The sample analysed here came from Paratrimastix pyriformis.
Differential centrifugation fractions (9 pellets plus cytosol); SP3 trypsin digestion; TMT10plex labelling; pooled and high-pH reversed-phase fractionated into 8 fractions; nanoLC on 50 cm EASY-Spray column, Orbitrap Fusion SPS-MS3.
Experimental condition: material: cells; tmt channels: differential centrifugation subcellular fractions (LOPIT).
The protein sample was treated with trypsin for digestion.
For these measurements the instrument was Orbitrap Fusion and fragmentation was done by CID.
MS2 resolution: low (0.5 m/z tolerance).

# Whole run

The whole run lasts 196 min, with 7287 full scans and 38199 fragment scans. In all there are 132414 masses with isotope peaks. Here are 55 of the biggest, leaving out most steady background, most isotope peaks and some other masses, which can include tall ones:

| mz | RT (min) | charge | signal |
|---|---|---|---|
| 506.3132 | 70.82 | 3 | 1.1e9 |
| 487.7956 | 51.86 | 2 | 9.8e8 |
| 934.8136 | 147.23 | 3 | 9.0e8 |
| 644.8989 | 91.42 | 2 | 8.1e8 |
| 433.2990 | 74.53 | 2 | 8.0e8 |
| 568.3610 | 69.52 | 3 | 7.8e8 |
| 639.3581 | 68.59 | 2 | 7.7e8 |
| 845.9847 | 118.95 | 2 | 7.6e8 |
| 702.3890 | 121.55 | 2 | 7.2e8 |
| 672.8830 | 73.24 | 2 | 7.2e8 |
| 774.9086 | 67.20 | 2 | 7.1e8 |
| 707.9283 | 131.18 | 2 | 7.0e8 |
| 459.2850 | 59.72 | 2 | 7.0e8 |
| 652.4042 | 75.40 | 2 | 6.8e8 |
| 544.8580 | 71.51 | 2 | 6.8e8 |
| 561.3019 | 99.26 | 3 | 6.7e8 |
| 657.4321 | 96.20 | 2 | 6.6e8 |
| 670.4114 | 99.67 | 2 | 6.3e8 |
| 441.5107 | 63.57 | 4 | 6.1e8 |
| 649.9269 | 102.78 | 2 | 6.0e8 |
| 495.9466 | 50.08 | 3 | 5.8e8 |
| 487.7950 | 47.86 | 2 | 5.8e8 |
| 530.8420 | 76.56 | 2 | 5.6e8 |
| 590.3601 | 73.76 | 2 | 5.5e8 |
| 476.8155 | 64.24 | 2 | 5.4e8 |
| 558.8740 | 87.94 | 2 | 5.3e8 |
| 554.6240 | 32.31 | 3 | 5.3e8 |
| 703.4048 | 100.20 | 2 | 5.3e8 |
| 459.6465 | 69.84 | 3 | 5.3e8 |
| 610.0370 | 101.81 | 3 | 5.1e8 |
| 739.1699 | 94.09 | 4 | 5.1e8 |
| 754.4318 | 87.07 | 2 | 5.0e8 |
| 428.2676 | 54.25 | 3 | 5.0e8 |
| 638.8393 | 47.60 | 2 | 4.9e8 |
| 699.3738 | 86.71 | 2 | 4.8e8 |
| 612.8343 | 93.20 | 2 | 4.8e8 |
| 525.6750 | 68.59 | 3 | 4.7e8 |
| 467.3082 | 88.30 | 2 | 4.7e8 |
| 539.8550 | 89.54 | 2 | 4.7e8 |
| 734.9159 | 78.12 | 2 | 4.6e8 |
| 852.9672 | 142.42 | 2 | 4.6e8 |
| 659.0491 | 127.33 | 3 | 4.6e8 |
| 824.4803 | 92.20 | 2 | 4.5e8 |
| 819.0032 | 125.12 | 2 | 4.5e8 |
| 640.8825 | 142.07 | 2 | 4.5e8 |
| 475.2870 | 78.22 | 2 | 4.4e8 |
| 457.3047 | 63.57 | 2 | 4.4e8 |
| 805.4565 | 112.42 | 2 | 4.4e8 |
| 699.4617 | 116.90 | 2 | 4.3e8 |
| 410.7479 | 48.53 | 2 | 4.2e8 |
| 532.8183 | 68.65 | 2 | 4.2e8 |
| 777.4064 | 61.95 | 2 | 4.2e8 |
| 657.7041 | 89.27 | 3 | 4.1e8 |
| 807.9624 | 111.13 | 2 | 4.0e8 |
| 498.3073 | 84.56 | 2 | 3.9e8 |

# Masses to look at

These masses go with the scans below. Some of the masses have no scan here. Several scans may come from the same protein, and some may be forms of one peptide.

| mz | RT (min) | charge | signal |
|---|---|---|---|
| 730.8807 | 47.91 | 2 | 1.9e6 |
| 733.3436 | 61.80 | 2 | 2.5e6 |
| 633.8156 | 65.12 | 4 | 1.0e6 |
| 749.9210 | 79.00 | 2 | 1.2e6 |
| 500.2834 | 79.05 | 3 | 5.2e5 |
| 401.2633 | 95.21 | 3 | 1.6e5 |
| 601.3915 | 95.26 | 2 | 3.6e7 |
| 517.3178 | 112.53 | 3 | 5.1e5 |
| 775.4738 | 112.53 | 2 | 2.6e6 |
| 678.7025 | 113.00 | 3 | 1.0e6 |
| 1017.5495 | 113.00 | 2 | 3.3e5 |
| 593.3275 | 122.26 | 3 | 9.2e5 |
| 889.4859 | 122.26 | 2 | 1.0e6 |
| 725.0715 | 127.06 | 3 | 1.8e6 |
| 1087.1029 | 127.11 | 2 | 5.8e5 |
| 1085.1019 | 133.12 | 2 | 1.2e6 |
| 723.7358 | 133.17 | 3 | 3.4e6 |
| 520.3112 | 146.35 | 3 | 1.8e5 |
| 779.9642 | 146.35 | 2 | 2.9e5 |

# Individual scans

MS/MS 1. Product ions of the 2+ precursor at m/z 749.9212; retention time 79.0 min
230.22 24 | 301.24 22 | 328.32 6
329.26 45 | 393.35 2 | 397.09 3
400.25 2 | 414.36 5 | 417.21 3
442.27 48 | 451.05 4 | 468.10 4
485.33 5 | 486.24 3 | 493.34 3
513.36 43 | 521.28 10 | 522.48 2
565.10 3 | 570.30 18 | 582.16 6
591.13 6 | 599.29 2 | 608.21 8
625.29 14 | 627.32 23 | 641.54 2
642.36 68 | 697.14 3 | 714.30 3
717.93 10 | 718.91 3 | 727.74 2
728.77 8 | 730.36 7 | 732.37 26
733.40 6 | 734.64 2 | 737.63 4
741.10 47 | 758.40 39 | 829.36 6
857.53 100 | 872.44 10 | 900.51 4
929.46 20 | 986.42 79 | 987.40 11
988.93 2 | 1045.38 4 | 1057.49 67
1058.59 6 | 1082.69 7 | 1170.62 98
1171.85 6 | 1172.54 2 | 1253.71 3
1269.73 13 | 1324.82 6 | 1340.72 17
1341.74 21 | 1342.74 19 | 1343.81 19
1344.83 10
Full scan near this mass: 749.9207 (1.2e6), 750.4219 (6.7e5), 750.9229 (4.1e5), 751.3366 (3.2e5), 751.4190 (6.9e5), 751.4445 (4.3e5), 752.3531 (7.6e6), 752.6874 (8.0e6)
Match: [TMT6plex]-VLAGGMVPQGNAR (prob. 99%)
Peak assignments:
230.22 24 unknown | 301.24 22 a1 | 328.32 6 unknown
329.26 45 b1 | 393.35 2 unknown | 397.09 3 unknown
400.25 2 y4-NH3 | 414.36 5 a2 | 417.21 3 y4
442.27 48 b2 | 451.05 4 unknown | 468.10 4 unknown
485.33 5 a3 | 486.24 3 unknown | 493.34 3 unknown
513.36 43 b3 | 521.28 10 unknown | 522.48 2 unknown
565.10 3 unknown | 570.30 18 b4 | 582.16 6 unknown
591.13 6 unknown | 599.29 2 a5 | 608.21 8 unknown
625.29 14 y6-NH3 | 627.32 23 b5 | 641.54 2 unknown
642.36 68 y6 | 697.14 3 unknown | 714.30 3 unknown
717.93 10 unknown | 718.91 3 unknown | 727.74 2 unknown
728.77 8 unknown | 730.36 7 a6 | 732.37 26 unknown
733.40 6 unknown | 734.64 2 unknown | 737.63 4 unknown
741.10 47 precursor-H2O 2+ | 758.40 39 b6 | 829.36 6 unknown
857.53 100 b7 | 872.44 10 y8 | 900.51 4 unknown
929.46 20 y9 | 986.42 79 y10 | 987.40 11 y10 iso1
988.93 2 unknown | 1045.38 4 unknown | 1057.49 67 y11
1058.59 6 y11 iso1 | 1082.69 7 b9 | 1170.62 98 y12
1171.85 6 unknown | 1172.54 2 unknown | 1253.71 3 b11
1269.73 13 unknown | 1324.82 6 b12 | 1340.72 17 unknown
1341.74 21 unknown | 1342.74 19 unknown | 1343.81 19 unknown
1344.83 10 unknown

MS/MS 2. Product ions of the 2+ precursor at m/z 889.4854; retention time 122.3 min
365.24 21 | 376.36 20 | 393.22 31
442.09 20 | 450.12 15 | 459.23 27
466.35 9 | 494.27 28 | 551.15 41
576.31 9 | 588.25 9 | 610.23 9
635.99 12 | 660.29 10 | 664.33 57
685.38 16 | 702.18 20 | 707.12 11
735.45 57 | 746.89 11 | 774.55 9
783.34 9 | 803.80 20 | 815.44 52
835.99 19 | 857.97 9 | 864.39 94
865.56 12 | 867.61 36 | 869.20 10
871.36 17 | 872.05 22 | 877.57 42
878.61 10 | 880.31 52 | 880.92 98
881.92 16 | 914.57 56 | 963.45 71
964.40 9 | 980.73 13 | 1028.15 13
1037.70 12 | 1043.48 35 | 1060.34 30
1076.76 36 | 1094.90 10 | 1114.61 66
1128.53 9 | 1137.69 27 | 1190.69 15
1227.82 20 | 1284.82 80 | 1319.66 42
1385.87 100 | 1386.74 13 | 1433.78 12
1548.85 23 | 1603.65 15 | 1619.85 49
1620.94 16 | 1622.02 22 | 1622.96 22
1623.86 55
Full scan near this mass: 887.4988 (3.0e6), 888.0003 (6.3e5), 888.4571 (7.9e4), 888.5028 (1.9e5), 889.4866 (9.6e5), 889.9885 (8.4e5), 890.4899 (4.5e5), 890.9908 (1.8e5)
Match: [TMT6plex]-YTGLAEVLNENLGR (prob. 99%)
Peak assignments:
365.24 21 a1 | 376.36 20 unknown | 393.22 31 b1
442.09 20 unknown | 450.12 15 unknown | 459.23 27 y4
466.35 9 a2 | 494.27 28 b2 | 551.15 41 b3
576.31 9 unknown | 588.25 9 y5 | 610.23 9 unknown
635.99 12 unknown | 660.29 10 unknown | 664.33 57 b4
685.38 16 unknown | 702.18 20 unknown | 707.12 11 unknown
735.45 57 b5 | 746.89 11 unknown | 774.55 9 unknown
783.34 9 unknown | 803.80 20 unknown | 815.44 52 y7
835.99 19 unknown | 857.97 9 unknown | 864.39 94 b6
865.56 12 b6 iso1 | 867.61 36 unknown | 869.20 10 unknown
871.36 17 unknown | 872.05 22 unknown | 877.57 42 unknown
878.61 10 unknown | 880.31 52 unknown | 880.92 98 precursor-H2O 2+
881.92 16 unknown | 914.57 56 y8 | 963.45 71 b7
964.40 9 b7 iso1 | 980.73 13 unknown | 1028.15 13 unknown
1037.70 12 unknown | 1043.48 35 y9 | 1060.34 30 unknown
1076.76 36 unknown | 1094.90 10 unknown | 1114.61 66 y10
1128.53 9 unknown | 1137.69 27 unknown | 1190.69 15 b9
1227.82 20 unknown | 1284.82 80 y12 | 1319.66 42 b10
1385.87 100 y13 | 1386.74 13 y13 iso1 | 1433.78 12 b11
1548.85 23 unknown | 1603.65 15 unknown | 1619.85 49 unknown
1620.94 16 unknown | 1622.02 22 unknown | 1622.96 22 unknown
1623.86 55 unknown

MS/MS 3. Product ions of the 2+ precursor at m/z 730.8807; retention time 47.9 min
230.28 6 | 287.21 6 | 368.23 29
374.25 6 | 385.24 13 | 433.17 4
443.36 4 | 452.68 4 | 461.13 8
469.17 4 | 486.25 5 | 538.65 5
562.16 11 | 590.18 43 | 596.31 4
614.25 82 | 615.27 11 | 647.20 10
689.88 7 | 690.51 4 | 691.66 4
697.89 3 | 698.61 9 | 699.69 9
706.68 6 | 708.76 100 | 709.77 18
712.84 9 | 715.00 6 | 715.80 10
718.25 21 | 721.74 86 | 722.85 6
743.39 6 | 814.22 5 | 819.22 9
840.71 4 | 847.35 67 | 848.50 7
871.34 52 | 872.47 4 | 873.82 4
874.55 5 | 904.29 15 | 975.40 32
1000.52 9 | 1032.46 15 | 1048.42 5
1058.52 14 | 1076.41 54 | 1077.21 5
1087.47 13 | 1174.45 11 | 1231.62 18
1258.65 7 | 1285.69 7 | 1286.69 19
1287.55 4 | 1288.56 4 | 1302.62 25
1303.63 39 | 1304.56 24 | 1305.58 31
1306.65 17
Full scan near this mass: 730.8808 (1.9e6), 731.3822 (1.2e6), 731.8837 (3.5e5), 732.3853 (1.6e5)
Match: [TMT6plex]-GSSEGAEGATPLR (prob. 99%)
Peak assignments:
230.28 6 unknown | 287.21 6 b1 | 368.23 29 y3-NH3
374.25 6 b2 | 385.24 13 y3 | 433.17 4 a3
443.36 4 unknown | 452.68 4 unknown | 461.13 8 b3
469.17 4 y4-NH3 | 486.25 5 y4 | 538.65 5 unknown
562.16 11 a4 | 590.18 43 b4 | 596.31 4 y6-H2O
614.25 82 y6 | 615.27 11 y6 iso1 | 647.20 10 b5
689.88 7 unknown | 690.51 4 unknown | 691.66 4 unknown
697.89 3 unknown | 698.61 9 unknown | 699.69 9 unknown
706.68 6 unknown | 708.76 100 unknown | 709.77 18 unknown
712.84 9 unknown | 715.00 6 unknown | 715.80 10 unknown
718.25 21 b6 | 721.74 86 precursor-H2O 2+ | 722.85 6 unknown
743.39 6 y7 | 814.22 5 y8 | 819.22 9 unknown
840.71 4 unknown | 847.35 67 b7 | 848.50 7 b7 iso1
871.34 52 y9 | 872.47 4 y9 iso1 | 873.82 4 unknown
874.55 5 unknown | 904.29 15 b8 | 975.40 32 b9
1000.52 9 y10 | 1032.46 15 unknown | 1048.42 5 a10
1058.52 14 b10-H2O | 1076.41 54 b10 | 1077.21 5 unknown
1087.47 13 y11 | 1174.45 11 y12 | 1231.62 18 unknown
1258.65 7 a12 | 1285.69 7 unknown | 1286.69 19 b12
1287.55 4 b12 iso1 | 1288.56 4 unknown | 1302.62 25 unknown
1303.63 39 unknown | 1304.56 24 unknown | 1305.58 31 unknown
1306.65 17 unknown

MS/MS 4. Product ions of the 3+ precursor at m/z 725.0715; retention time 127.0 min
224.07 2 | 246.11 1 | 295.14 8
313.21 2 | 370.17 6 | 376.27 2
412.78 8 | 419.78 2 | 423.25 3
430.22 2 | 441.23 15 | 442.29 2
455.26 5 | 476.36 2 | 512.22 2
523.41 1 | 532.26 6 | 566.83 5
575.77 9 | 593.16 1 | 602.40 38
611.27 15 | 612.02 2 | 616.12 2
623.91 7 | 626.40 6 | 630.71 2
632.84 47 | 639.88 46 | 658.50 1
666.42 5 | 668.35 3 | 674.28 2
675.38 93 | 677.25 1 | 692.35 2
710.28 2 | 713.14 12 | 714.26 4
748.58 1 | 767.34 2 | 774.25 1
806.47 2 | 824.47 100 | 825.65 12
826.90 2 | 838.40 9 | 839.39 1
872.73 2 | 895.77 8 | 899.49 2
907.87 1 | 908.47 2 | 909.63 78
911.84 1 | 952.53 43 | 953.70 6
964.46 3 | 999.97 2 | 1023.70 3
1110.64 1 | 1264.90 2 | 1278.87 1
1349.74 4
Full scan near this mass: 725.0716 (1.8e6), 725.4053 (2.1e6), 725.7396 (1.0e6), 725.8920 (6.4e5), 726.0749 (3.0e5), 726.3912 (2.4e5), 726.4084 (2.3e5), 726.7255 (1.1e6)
Match: [TMT6plex]-VFSFGAAPGSAGAPTPVALAR (prob. 99%)
Peak assignments:
224.07 2 unknown | 246.11 1 unknown | 295.14 8 unknown
313.21 2 unknown | 370.17 6 unknown | 376.27 2 unknown
412.78 8 y8 2+ | 419.78 2 unknown | 423.25 3 unknown
430.22 2 y4 | 441.23 15 unknown | 442.29 2 unknown
455.26 5 b7 2+ | 476.36 2 b2 | 512.22 2 unknown
523.41 1 unknown | 532.26 6 unknown | 566.83 5 b10-H2O 2+
575.77 9 unknown | 593.16 1 unknown | 602.40 38 b11-H2O 2+
611.27 15 b11 2+ | 612.02 2 unknown | 616.12 2 unknown
623.91 7 y14-H2O 2+ | 626.40 6 y6 | 630.71 2 unknown
632.84 47 y14 2+ | 639.88 46 b12 2+ | 658.50 1 unknown
666.42 5 b13-H2O 2+ | 668.35 3 y15 2+ | 674.28 2 unknown
675.38 93 b13 2+ | 677.25 1 unknown | 692.35 2 unknown
710.28 2 unknown | 713.14 12 unknown | 714.26 4 unknown
748.58 1 unknown | 767.34 2 b5 | 774.25 1 unknown
806.47 2 unknown | 824.47 100 y8 | 825.65 12 y8 iso1
826.90 2 unknown | 838.40 9 b6 | 839.39 1 b6 iso1
872.73 2 b17 2+ | 895.77 8 unknown | 899.49 2 unknown
907.87 1 unknown | 908.47 2 b18 2+ | 909.63 78 b7
911.84 1 unknown | 952.53 43 y10 | 953.70 6 y10 iso1
964.46 3 b19 2+ | 999.97 2 unknown | 1023.70 3 y11
1110.64 1 y12 | 1264.90 2 unknown | 1278.87 1 unknown
1349.74 4 b13

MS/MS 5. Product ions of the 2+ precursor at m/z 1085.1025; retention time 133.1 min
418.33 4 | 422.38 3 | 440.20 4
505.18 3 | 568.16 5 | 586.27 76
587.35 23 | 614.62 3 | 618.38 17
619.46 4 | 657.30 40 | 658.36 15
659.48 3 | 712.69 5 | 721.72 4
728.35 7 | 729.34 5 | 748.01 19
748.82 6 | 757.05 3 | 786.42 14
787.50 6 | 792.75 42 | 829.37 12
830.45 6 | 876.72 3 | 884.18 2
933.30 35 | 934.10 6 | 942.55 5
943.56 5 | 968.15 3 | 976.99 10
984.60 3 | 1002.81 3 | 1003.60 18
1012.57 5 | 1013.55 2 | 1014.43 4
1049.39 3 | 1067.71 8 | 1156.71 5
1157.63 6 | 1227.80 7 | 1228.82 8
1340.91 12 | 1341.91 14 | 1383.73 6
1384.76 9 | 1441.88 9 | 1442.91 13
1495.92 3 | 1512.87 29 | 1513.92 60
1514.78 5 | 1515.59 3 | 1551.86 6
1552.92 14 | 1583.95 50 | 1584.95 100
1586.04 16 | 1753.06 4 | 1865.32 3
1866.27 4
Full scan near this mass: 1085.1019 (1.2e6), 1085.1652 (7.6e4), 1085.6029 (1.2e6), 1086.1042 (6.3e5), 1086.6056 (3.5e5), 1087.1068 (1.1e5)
Match: [TMT6plex]-STSLPAPTTAALTAAPALSAQ (prob. 99%)
Peak assignments:
418.33 4 unknown | 422.38 3 unknown | 440.20 4 unknown
505.18 3 b3 | 568.16 5 unknown | 586.27 76 y6
587.35 23 y6 iso1 | 614.62 3 unknown | 618.38 17 b4
619.46 4 b4 iso1 | 657.30 40 y7 | 658.36 15 y7 iso1
659.48 3 unknown | 712.69 5 unknown | 721.72 4 unknown
728.35 7 y8 | 729.34 5 unknown | 748.01 19 unknown
748.82 6 unknown | 757.05 3 unknown | 786.42 14 b6
787.50 6 b6 iso1 | 792.75 42 unknown | 829.37 12 y9
830.45 6 y9 iso1 | 876.72 3 unknown | 884.18 2 unknown
933.30 35 unknown | 934.10 6 unknown | 942.55 5 y10
943.56 5 unknown | 968.15 3 unknown | 976.99 10 unknown
984.60 3 b8 | 1002.81 3 unknown | 1003.60 18 unknown
1012.57 5 unknown | 1013.55 2 unknown | 1014.43 4 unknown
1049.39 3 unknown | 1067.71 8 b9-H2O or y12-NH3 | 1156.71 5 b10
1157.63 6 unknown | 1227.80 7 b11 | 1228.82 8 unknown
1340.91 12 b12 | 1341.91 14 unknown | 1383.73 6 y15
1384.76 9 unknown | 1441.88 9 b13 | 1442.91 13 unknown
1495.92 3 unknown | 1512.87 29 b14 | 1513.92 60 unknown
1514.78 5 unknown | 1515.59 3 unknown | 1551.86 6 y17
1552.92 14 unknown | 1583.95 50 b15 | 1584.95 100 unknown
1586.04 16 unknown | 1753.06 4 unknown | 1865.32 3 unknown
1866.27 4 unknown

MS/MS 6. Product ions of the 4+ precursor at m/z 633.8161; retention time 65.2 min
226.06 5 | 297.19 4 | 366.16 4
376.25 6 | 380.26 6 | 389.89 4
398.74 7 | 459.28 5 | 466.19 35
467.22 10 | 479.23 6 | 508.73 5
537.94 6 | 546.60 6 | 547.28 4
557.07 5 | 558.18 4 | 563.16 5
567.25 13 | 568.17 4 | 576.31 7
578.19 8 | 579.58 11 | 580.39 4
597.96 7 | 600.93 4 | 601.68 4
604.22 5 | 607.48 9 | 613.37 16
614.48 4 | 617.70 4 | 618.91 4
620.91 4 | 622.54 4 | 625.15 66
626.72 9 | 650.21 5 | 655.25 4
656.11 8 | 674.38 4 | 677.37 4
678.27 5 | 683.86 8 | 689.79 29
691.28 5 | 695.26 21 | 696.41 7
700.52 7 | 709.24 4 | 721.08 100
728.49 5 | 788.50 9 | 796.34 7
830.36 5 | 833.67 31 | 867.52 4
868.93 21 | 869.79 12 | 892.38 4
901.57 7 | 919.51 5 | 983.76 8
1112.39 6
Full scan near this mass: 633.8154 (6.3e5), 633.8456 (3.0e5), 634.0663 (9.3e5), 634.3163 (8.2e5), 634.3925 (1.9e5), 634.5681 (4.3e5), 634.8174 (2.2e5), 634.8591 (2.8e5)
Match: [TMT6plex]-GGQC[Carbamidomethyl]VDAVVHGMPQATGATPGHR (prob. 99%)
Peak assignments:
226.06 5 unknown | 297.19 4 unknown | 366.16 4 unknown
376.25 6 unknown | 380.26 6 unknown | 389.89 4 unknown
398.74 7 unknown | 459.28 5 unknown | 466.19 35 y4
467.22 10 y4 iso1 | 479.23 6 unknown | 508.73 5 unknown
537.94 6 unknown | 546.60 6 unknown | 547.28 4 unknown
557.07 5 unknown | 558.18 4 unknown | 563.16 5 unknown
567.25 13 y5 | 568.17 4 y5 iso1 | 576.31 7 unknown
578.19 8 unknown | 579.58 11 unknown | 580.39 4 unknown
597.96 7 unknown | 600.93 4 unknown | 601.68 4 unknown
604.22 5 unknown | 607.48 9 unknown | 613.37 16 unknown
614.48 4 unknown | 617.70 4 unknown | 618.91 4 unknown
620.91 4 unknown | 622.54 4 unknown | 625.15 66 unknown
626.72 9 b10 2+ | 650.21 5 unknown | 655.25 4 b11 2+
656.11 8 unknown | 674.38 4 unknown | 677.37 4 y7-H2O
678.27 5 y7-NH3 | 683.86 8 unknown | 689.79 29 unknown
691.28 5 unknown | 695.26 21 y7 | 696.41 7 y7 iso1
700.52 7 unknown | 709.24 4 unknown | 721.08 100 b12 2+
728.49 5 unknown | 788.50 9 unknown | 796.34 7 y8
830.36 5 unknown | 833.67 31 b14 2+ | 867.52 4 y9
868.93 21 b15 2+ | 869.79 12 unknown | 892.38 4 unknown
901.57 7 y18 2+ | 919.51 5 b16 2+ | 983.76 8 b18 2+
1112.39 6 unknown

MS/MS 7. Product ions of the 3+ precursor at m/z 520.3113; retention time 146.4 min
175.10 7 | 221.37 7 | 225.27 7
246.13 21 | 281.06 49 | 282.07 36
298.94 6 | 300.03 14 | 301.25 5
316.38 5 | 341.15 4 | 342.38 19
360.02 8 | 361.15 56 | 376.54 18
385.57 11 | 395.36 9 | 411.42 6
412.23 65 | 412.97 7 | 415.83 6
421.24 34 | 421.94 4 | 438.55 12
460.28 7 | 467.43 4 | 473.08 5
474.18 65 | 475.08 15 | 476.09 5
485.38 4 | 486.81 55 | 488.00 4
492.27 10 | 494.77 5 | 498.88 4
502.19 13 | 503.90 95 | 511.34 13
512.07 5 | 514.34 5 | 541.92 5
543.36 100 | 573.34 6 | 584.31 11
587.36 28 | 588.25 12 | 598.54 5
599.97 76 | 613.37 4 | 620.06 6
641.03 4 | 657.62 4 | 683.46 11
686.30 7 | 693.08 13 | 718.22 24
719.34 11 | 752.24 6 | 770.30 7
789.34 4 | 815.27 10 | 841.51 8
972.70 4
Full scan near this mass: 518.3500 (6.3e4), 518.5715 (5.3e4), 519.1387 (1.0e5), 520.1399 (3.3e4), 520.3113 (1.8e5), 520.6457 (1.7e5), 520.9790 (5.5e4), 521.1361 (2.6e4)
Match: [TMT6plex]-ALVAVSAMLLDAR (prob. 99%)
Peak assignments:
175.10 7 y1 | 221.37 7 unknown | 225.27 7 unknown
246.13 21 y2 | 281.06 49 unknown | 282.07 36 unknown
298.94 6 unknown | 300.03 14 unknown | 301.25 5 unknown
316.38 5 unknown | 341.15 4 unknown | 342.38 19 b5 2+
360.02 8 y6 2+ | 361.15 56 y3 | 376.54 18 unknown
385.57 11 b6 2+ | 395.36 9 y7 2+ | 411.42 6 unknown
412.23 65 b7-H2O 2+ | 412.97 7 unknown | 415.83 6 unknown
421.24 34 b7 2+ | 421.94 4 unknown | 438.55 12 y8 2+
460.28 7 unknown | 467.43 4 unknown | 473.08 5 unknown
474.18 65 y4 | 475.08 15 y4 iso1 | 476.09 5 unknown
485.38 4 a3 | 486.81 55 b8 2+ | 488.00 4 unknown
492.27 10 unknown | 494.77 5 unknown | 498.88 4 unknown
502.19 13 unknown | 503.90 95 unknown | 511.34 13 unknown
512.07 5 unknown | 514.34 5 unknown | 541.92 5 unknown
543.36 100 b9 2+ | 573.34 6 y11 2+ | 584.31 11 b4
587.36 28 y5 | 588.25 12 y5 iso1 | 598.54 5 unknown
599.97 76 b10 2+ | 613.37 4 unknown | 620.06 6 unknown
641.03 4 unknown | 657.62 4 unknown | 683.46 11 b5
686.30 7 unknown | 693.08 13 b12 2+ | 718.22 24 y6
719.34 11 y6 iso1 | 752.24 6 unknown | 770.30 7 unknown
789.34 4 y7 | 815.27 10 unknown | 841.51 8 b7
972.70 4 unknown

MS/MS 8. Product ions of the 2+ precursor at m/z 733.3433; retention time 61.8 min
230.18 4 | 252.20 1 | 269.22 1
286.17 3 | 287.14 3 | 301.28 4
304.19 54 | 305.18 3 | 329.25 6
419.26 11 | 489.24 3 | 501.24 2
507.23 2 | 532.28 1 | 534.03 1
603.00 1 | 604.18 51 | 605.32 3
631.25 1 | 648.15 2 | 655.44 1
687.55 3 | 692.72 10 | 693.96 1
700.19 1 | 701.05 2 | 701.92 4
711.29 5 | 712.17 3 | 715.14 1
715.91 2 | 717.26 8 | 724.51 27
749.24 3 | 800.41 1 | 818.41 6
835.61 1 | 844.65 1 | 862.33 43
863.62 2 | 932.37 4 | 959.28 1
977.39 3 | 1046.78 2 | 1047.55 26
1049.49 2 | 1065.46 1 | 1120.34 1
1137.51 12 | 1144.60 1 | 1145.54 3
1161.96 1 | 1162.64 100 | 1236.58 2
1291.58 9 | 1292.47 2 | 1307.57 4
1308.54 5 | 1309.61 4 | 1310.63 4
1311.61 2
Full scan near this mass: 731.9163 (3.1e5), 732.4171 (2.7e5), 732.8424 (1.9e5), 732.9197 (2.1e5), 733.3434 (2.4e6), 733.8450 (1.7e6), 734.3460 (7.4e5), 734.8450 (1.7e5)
Match: [TMT6plex]-VC[Carbamidomethyl]DLTNDDER (prob. 99%)
Peak assignments:
230.18 4 unknown | 252.20 1 unknown | 269.22 1 unknown
286.17 3 y2-H2O | 287.14 3 unknown | 301.28 4 a1
304.19 54 y2 | 305.18 3 unknown | 329.25 6 b1
419.26 11 y3 | 489.24 3 b2 | 501.24 2 unknown
507.23 2 unknown | 532.28 1 unknown | 534.03 1 unknown
603.00 1 unknown | 604.18 51 b3 | 605.32 3 b3 iso1
631.25 1 unknown | 648.15 2 unknown | 655.44 1 unknown
687.55 3 unknown | 692.72 10 unknown | 693.96 1 unknown
700.19 1 unknown | 701.05 2 unknown | 701.92 4 unknown
711.29 5 unknown | 712.17 3 unknown | 715.14 1 unknown
715.91 2 unknown | 717.26 8 b4 | 724.51 27 precursor-H2O 2+
749.24 3 y6 | 800.41 1 unknown | 818.41 6 b5
835.61 1 unknown | 844.65 1 unknown | 862.33 43 y7
863.62 2 unknown | 932.37 4 b6 | 959.28 1 unknown
977.39 3 y8 | 1046.78 2 unknown | 1047.55 26 b7
1049.49 2 unknown | 1065.46 1 unknown | 1120.34 1 unknown
1137.51 12 y9 | 1144.60 1 unknown | 1145.54 3 b8-NH3
1161.96 1 unknown | 1162.64 100 b8 | 1236.58 2 unknown
1291.58 9 b9 | 1292.47 2 b9 iso1 | 1307.57 4 unknown
1308.54 5 unknown | 1309.61 4 unknown | 1310.63 4 unknown
1311.61 2 unknown

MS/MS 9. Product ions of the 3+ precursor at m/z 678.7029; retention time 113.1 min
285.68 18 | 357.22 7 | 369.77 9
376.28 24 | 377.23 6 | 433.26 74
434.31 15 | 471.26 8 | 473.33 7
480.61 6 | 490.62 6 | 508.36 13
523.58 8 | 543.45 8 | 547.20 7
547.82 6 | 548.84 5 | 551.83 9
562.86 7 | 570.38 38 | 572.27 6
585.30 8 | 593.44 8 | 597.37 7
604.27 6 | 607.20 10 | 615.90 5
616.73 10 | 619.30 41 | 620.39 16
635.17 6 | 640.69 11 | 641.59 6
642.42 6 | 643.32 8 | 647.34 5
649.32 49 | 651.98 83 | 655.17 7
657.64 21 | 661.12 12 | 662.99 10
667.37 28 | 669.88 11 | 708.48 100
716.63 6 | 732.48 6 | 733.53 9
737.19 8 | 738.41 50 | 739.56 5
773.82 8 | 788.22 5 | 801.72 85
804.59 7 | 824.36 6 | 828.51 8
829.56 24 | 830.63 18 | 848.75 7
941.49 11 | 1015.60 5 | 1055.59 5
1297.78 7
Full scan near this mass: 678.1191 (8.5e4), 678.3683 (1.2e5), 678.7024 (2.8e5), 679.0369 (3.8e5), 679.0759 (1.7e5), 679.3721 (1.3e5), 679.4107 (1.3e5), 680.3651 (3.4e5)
Match: [TMT6plex]-TEEANGALSEAIWGK[TMT6plex] (prob. 90%)
Peak assignments:
285.68 18 unknown | 357.22 7 unknown | 369.77 9 unknown
376.28 24 y1 | 377.23 6 y1 iso1 | 433.26 74 y2
434.31 15 y2 iso1 | 471.26 8 unknown | 473.33 7 unknown
480.61 6 unknown | 490.62 6 unknown | 508.36 13 b8 2+
523.58 8 unknown | 543.45 8 unknown | 547.20 7 unknown
547.82 6 unknown | 548.84 5 unknown | 551.83 9 b9 2+
562.86 7 unknown | 570.38 38 unknown | 572.27 6 unknown
585.30 8 unknown | 593.44 8 y9-H2O 2+ | 597.37 7 unknown
604.27 6 unknown | 607.20 10 b10-H2O 2+ | 615.90 5 unknown
616.73 10 b10 2+ | 619.30 41 y3 | 620.39 16 y3 iso1
635.17 6 unknown | 640.69 11 unknown | 641.59 6 unknown
642.42 6 unknown | 643.32 8 unknown | 647.34 5 unknown
649.32 49 unknown | 651.98 83 b11 2+ | 655.17 7 unknown
657.64 21 unknown | 661.12 12 unknown | 662.99 10 unknown
667.37 28 unknown | 669.88 11 unknown | 708.48 100 b12 2+
716.63 6 unknown | 732.48 6 y4 | 733.53 9 unknown
737.19 8 unknown | 738.41 50 unknown | 739.56 5 unknown
773.82 8 unknown | 788.22 5 y13 2+ | 801.72 85 b13 2+
804.59 7 unknown | 824.36 6 unknown | 828.51 8 unknown
829.56 24 unknown | 830.63 18 unknown | 848.75 7 unknown
941.49 11 unknown | 1015.60 5 b8 | 1055.59 5 unknown
1297.78 7 unknown

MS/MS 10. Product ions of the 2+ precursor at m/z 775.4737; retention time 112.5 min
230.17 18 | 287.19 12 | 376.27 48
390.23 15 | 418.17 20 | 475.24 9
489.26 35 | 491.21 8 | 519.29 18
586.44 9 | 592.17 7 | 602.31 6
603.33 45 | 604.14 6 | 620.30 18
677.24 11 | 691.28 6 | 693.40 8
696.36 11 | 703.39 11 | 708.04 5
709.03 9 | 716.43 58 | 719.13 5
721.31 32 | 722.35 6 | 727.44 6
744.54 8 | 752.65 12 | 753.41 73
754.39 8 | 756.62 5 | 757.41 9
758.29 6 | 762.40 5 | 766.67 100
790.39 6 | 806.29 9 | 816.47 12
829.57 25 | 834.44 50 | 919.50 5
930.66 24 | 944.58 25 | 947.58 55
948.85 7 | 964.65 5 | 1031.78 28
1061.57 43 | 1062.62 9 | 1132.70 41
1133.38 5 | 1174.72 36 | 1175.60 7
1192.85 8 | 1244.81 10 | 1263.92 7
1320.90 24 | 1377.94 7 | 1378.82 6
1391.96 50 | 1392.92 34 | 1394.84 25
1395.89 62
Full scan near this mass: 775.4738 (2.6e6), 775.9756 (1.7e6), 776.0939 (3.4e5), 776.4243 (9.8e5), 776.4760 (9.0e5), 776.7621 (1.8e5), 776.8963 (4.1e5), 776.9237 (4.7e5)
Match: [TMT6plex]-GMTTTLLNLK[TMT6plex] (prob. 99%)
Peak assignments:
230.17 18 unknown | 287.19 12 b1 | 376.27 48 y1
390.23 15 a2 | 418.17 20 b2 | 475.24 9 unknown
489.26 35 y2 | 491.21 8 a3 | 519.29 18 b3
586.44 9 y3-NH3 | 592.17 7 unknown | 602.31 6 b4-H2O
603.33 45 y3 | 604.14 6 y3 iso1 | 620.30 18 b4
677.24 11 unknown | 691.28 6 unknown | 693.40 8 a5
696.36 11 unknown | 703.39 11 b5-H2O | 708.04 5 unknown
709.03 9 unknown | 716.43 58 y4 | 719.13 5 unknown
721.31 32 b5 | 722.35 6 b5 iso1 | 727.44 6 unknown
744.54 8 unknown | 752.65 12 unknown | 753.41 73 unknown
754.39 8 unknown | 756.62 5 unknown | 757.41 9 unknown
758.29 6 unknown | 762.40 5 unknown | 766.67 100 precursor-H2O 2+
790.39 6 unknown | 806.29 9 unknown | 816.47 12 b6-H2O
829.57 25 y5 | 834.44 50 b6 | 919.50 5 a7
930.66 24 y6 | 944.58 25 unknown | 947.58 55 b7
948.85 7 unknown | 964.65 5 unknown | 1031.78 28 y7
1061.57 43 b8 | 1062.62 9 b8 iso1 | 1132.70 41 y8
1133.38 5 unknown | 1174.72 36 b9 | 1175.60 7 b9 iso1
1192.85 8 unknown | 1244.81 10 unknown | 1263.92 7 unknown
1320.90 24 unknown | 1377.94 7 unknown | 1378.82 6 unknown
1391.96 50 unknown | 1392.92 34 unknown | 1394.84 25 unknown
1395.89 62 unknown

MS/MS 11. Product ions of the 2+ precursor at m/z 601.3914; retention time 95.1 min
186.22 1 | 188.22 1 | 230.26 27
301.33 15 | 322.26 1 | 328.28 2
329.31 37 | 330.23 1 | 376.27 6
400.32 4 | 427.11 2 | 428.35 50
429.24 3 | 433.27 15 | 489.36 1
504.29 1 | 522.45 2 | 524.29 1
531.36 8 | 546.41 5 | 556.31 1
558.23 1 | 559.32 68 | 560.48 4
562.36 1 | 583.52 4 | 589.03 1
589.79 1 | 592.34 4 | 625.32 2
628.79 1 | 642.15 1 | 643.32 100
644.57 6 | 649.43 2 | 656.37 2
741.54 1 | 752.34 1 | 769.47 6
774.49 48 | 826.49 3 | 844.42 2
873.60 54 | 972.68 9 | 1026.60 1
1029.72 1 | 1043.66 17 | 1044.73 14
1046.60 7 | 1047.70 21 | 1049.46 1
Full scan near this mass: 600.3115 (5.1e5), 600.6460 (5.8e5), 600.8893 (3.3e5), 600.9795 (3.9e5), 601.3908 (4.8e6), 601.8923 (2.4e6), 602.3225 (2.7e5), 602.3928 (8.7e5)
Match: [TMT6plex]-VVMPLGK[TMT6plex] (prob. 99%)
Peak assignments:
186.22 1 unknown | 188.22 1 unknown | 230.26 27 unknown
301.33 15 a1 | 322.26 1 unknown | 328.28 2 unknown
329.31 37 b1 | 330.23 1 unknown | 376.27 6 y1
400.32 4 a2 | 427.11 2 unknown | 428.35 50 b2
429.24 3 b2 iso1 | 433.27 15 y2 | 489.36 1 unknown
504.29 1 unknown | 522.45 2 unknown | 524.29 1 unknown
531.36 8 a3 | 546.41 5 y3 | 556.31 1 unknown
558.23 1 unknown | 559.32 68 b3 | 560.48 4 b3 iso1
562.36 1 unknown | 583.52 4 unknown | 589.03 1 unknown
589.79 1 unknown | 592.34 4 precursor-H2O 2+ | 625.32 2 y4-H2O
628.79 1 unknown | 642.15 1 unknown | 643.32 100 y4
644.57 6 unknown | 649.43 2 unknown | 656.37 2 b4
741.54 1 unknown | 752.34 1 unknown | 769.47 6 b5
774.49 48 y5 | 826.49 3 b6 | 844.42 2 unknown
873.60 54 y6 | 972.68 9 unknown | 1026.60 1 unknown
1029.72 1 unknown | 1043.66 17 unknown | 1044.73 14 unknown
1046.60 7 unknown | 1047.70 21 unknown | 1049.46 1 unknown

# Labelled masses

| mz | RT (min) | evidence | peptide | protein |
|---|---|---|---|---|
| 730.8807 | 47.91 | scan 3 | [TMT6plex]-GSSEGAEGATPLR | Nuclear pore complex protein (A0ABQ8UNH9) |
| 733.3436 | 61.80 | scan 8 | [TMT6plex]-VC[Carbamidomethyl]DLTNDDER | Nuclear pore complex protein (A0ABQ8UNH9) |
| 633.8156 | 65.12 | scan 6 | [TMT6plex]-GGQC[Carbamidomethyl]VDAVVHGMPQATGATPGHR | Duf1000 Domain of Thioredoxin-Li 1 (A0ABQ8UNG1) |
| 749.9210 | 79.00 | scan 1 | [TMT6plex]-VLAGGMVPQGNAR | Nuclear pore complex protein (A0ABQ8UNH9) |
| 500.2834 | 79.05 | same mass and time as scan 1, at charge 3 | [TMT6plex]-VLAGGMVPQGNAR | Nuclear pore complex protein (A0ABQ8UNH9) |
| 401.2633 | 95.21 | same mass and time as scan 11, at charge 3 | [TMT6plex]-VVMPLGK[TMT6plex] | GPR1/FUN34/yaaH family protein (A0ABQ8UF80) |
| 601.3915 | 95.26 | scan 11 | [TMT6plex]-VVMPLGK[TMT6plex] | GPR1/FUN34/yaaH family protein (A0ABQ8UF80) |
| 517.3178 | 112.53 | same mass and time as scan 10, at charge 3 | [TMT6plex]-GMTTTLLNLK[TMT6plex] | GPR1/FUN34/yaaH family protein (A0ABQ8UF80) |
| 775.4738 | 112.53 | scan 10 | [TMT6plex]-GMTTTLLNLK[TMT6plex] | GPR1/FUN34/yaaH family protein (A0ABQ8UF80) |
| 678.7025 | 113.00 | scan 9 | [TMT6plex]-TEEANGALSEAIWGK[TMT6plex] | Nuclear pore complex protein (A0ABQ8UNH9) |
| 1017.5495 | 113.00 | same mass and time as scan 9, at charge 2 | [TMT6plex]-TEEANGALSEAIWGK[TMT6plex] | Nuclear pore complex protein (A0ABQ8UNH9) |
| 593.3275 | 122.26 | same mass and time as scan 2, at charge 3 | [TMT6plex]-YTGLAEVLNENLGR | GPR1/FUN34/yaaH family protein (A0ABQ8UF80) |
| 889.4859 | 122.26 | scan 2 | [TMT6plex]-YTGLAEVLNENLGR | GPR1/FUN34/yaaH family protein (A0ABQ8UF80) |
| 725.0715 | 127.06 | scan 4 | [TMT6plex]-VFSFGAAPGSAGAPTPVALAR | Nuclear pore complex protein (A0ABQ8UNH9) |
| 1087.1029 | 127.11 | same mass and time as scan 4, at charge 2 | [TMT6plex]-VFSFGAAPGSAGAPTPVALAR | Nuclear pore complex protein (A0ABQ8UNH9) |
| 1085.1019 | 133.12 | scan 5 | [TMT6plex]-STSLPAPTTAALTAAPALSAQ | GPR1/FUN34/yaaH family protein (A0ABQ8UF80) |
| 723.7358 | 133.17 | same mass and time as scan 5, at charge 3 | [TMT6plex]-STSLPAPTTAALTAAPALSAQ | GPR1/FUN34/yaaH family protein (A0ABQ8UF80) |
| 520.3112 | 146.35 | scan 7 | [TMT6plex]-ALVAVSAMLLDAR | Nuclear pore complex protein (A0ABQ8UNH9) |
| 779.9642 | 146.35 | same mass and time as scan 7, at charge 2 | [TMT6plex]-ALVAVSAMLLDAR | Nuclear pore complex protein (A0ABQ8UNH9) |

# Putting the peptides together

- Scans 1, 3, 4, 7, 8 and 9: 6 peptides of Nuclear pore complex protein (PAPYR_2969, A0ABQ8UNH9). These scans cover residues 124-144, 247-259, 594-606, 880-892, 931-940 and 1204-1218 of its 1393 residues.
- Scans 2, 5, 10 and 11: 4 peptides of GPR1/FUN34/yaaH family protein (PAPYR_6476, A0ABQ8UF80). These scans cover residues 22-31, 176-196 and 254-274 of its 274 residues.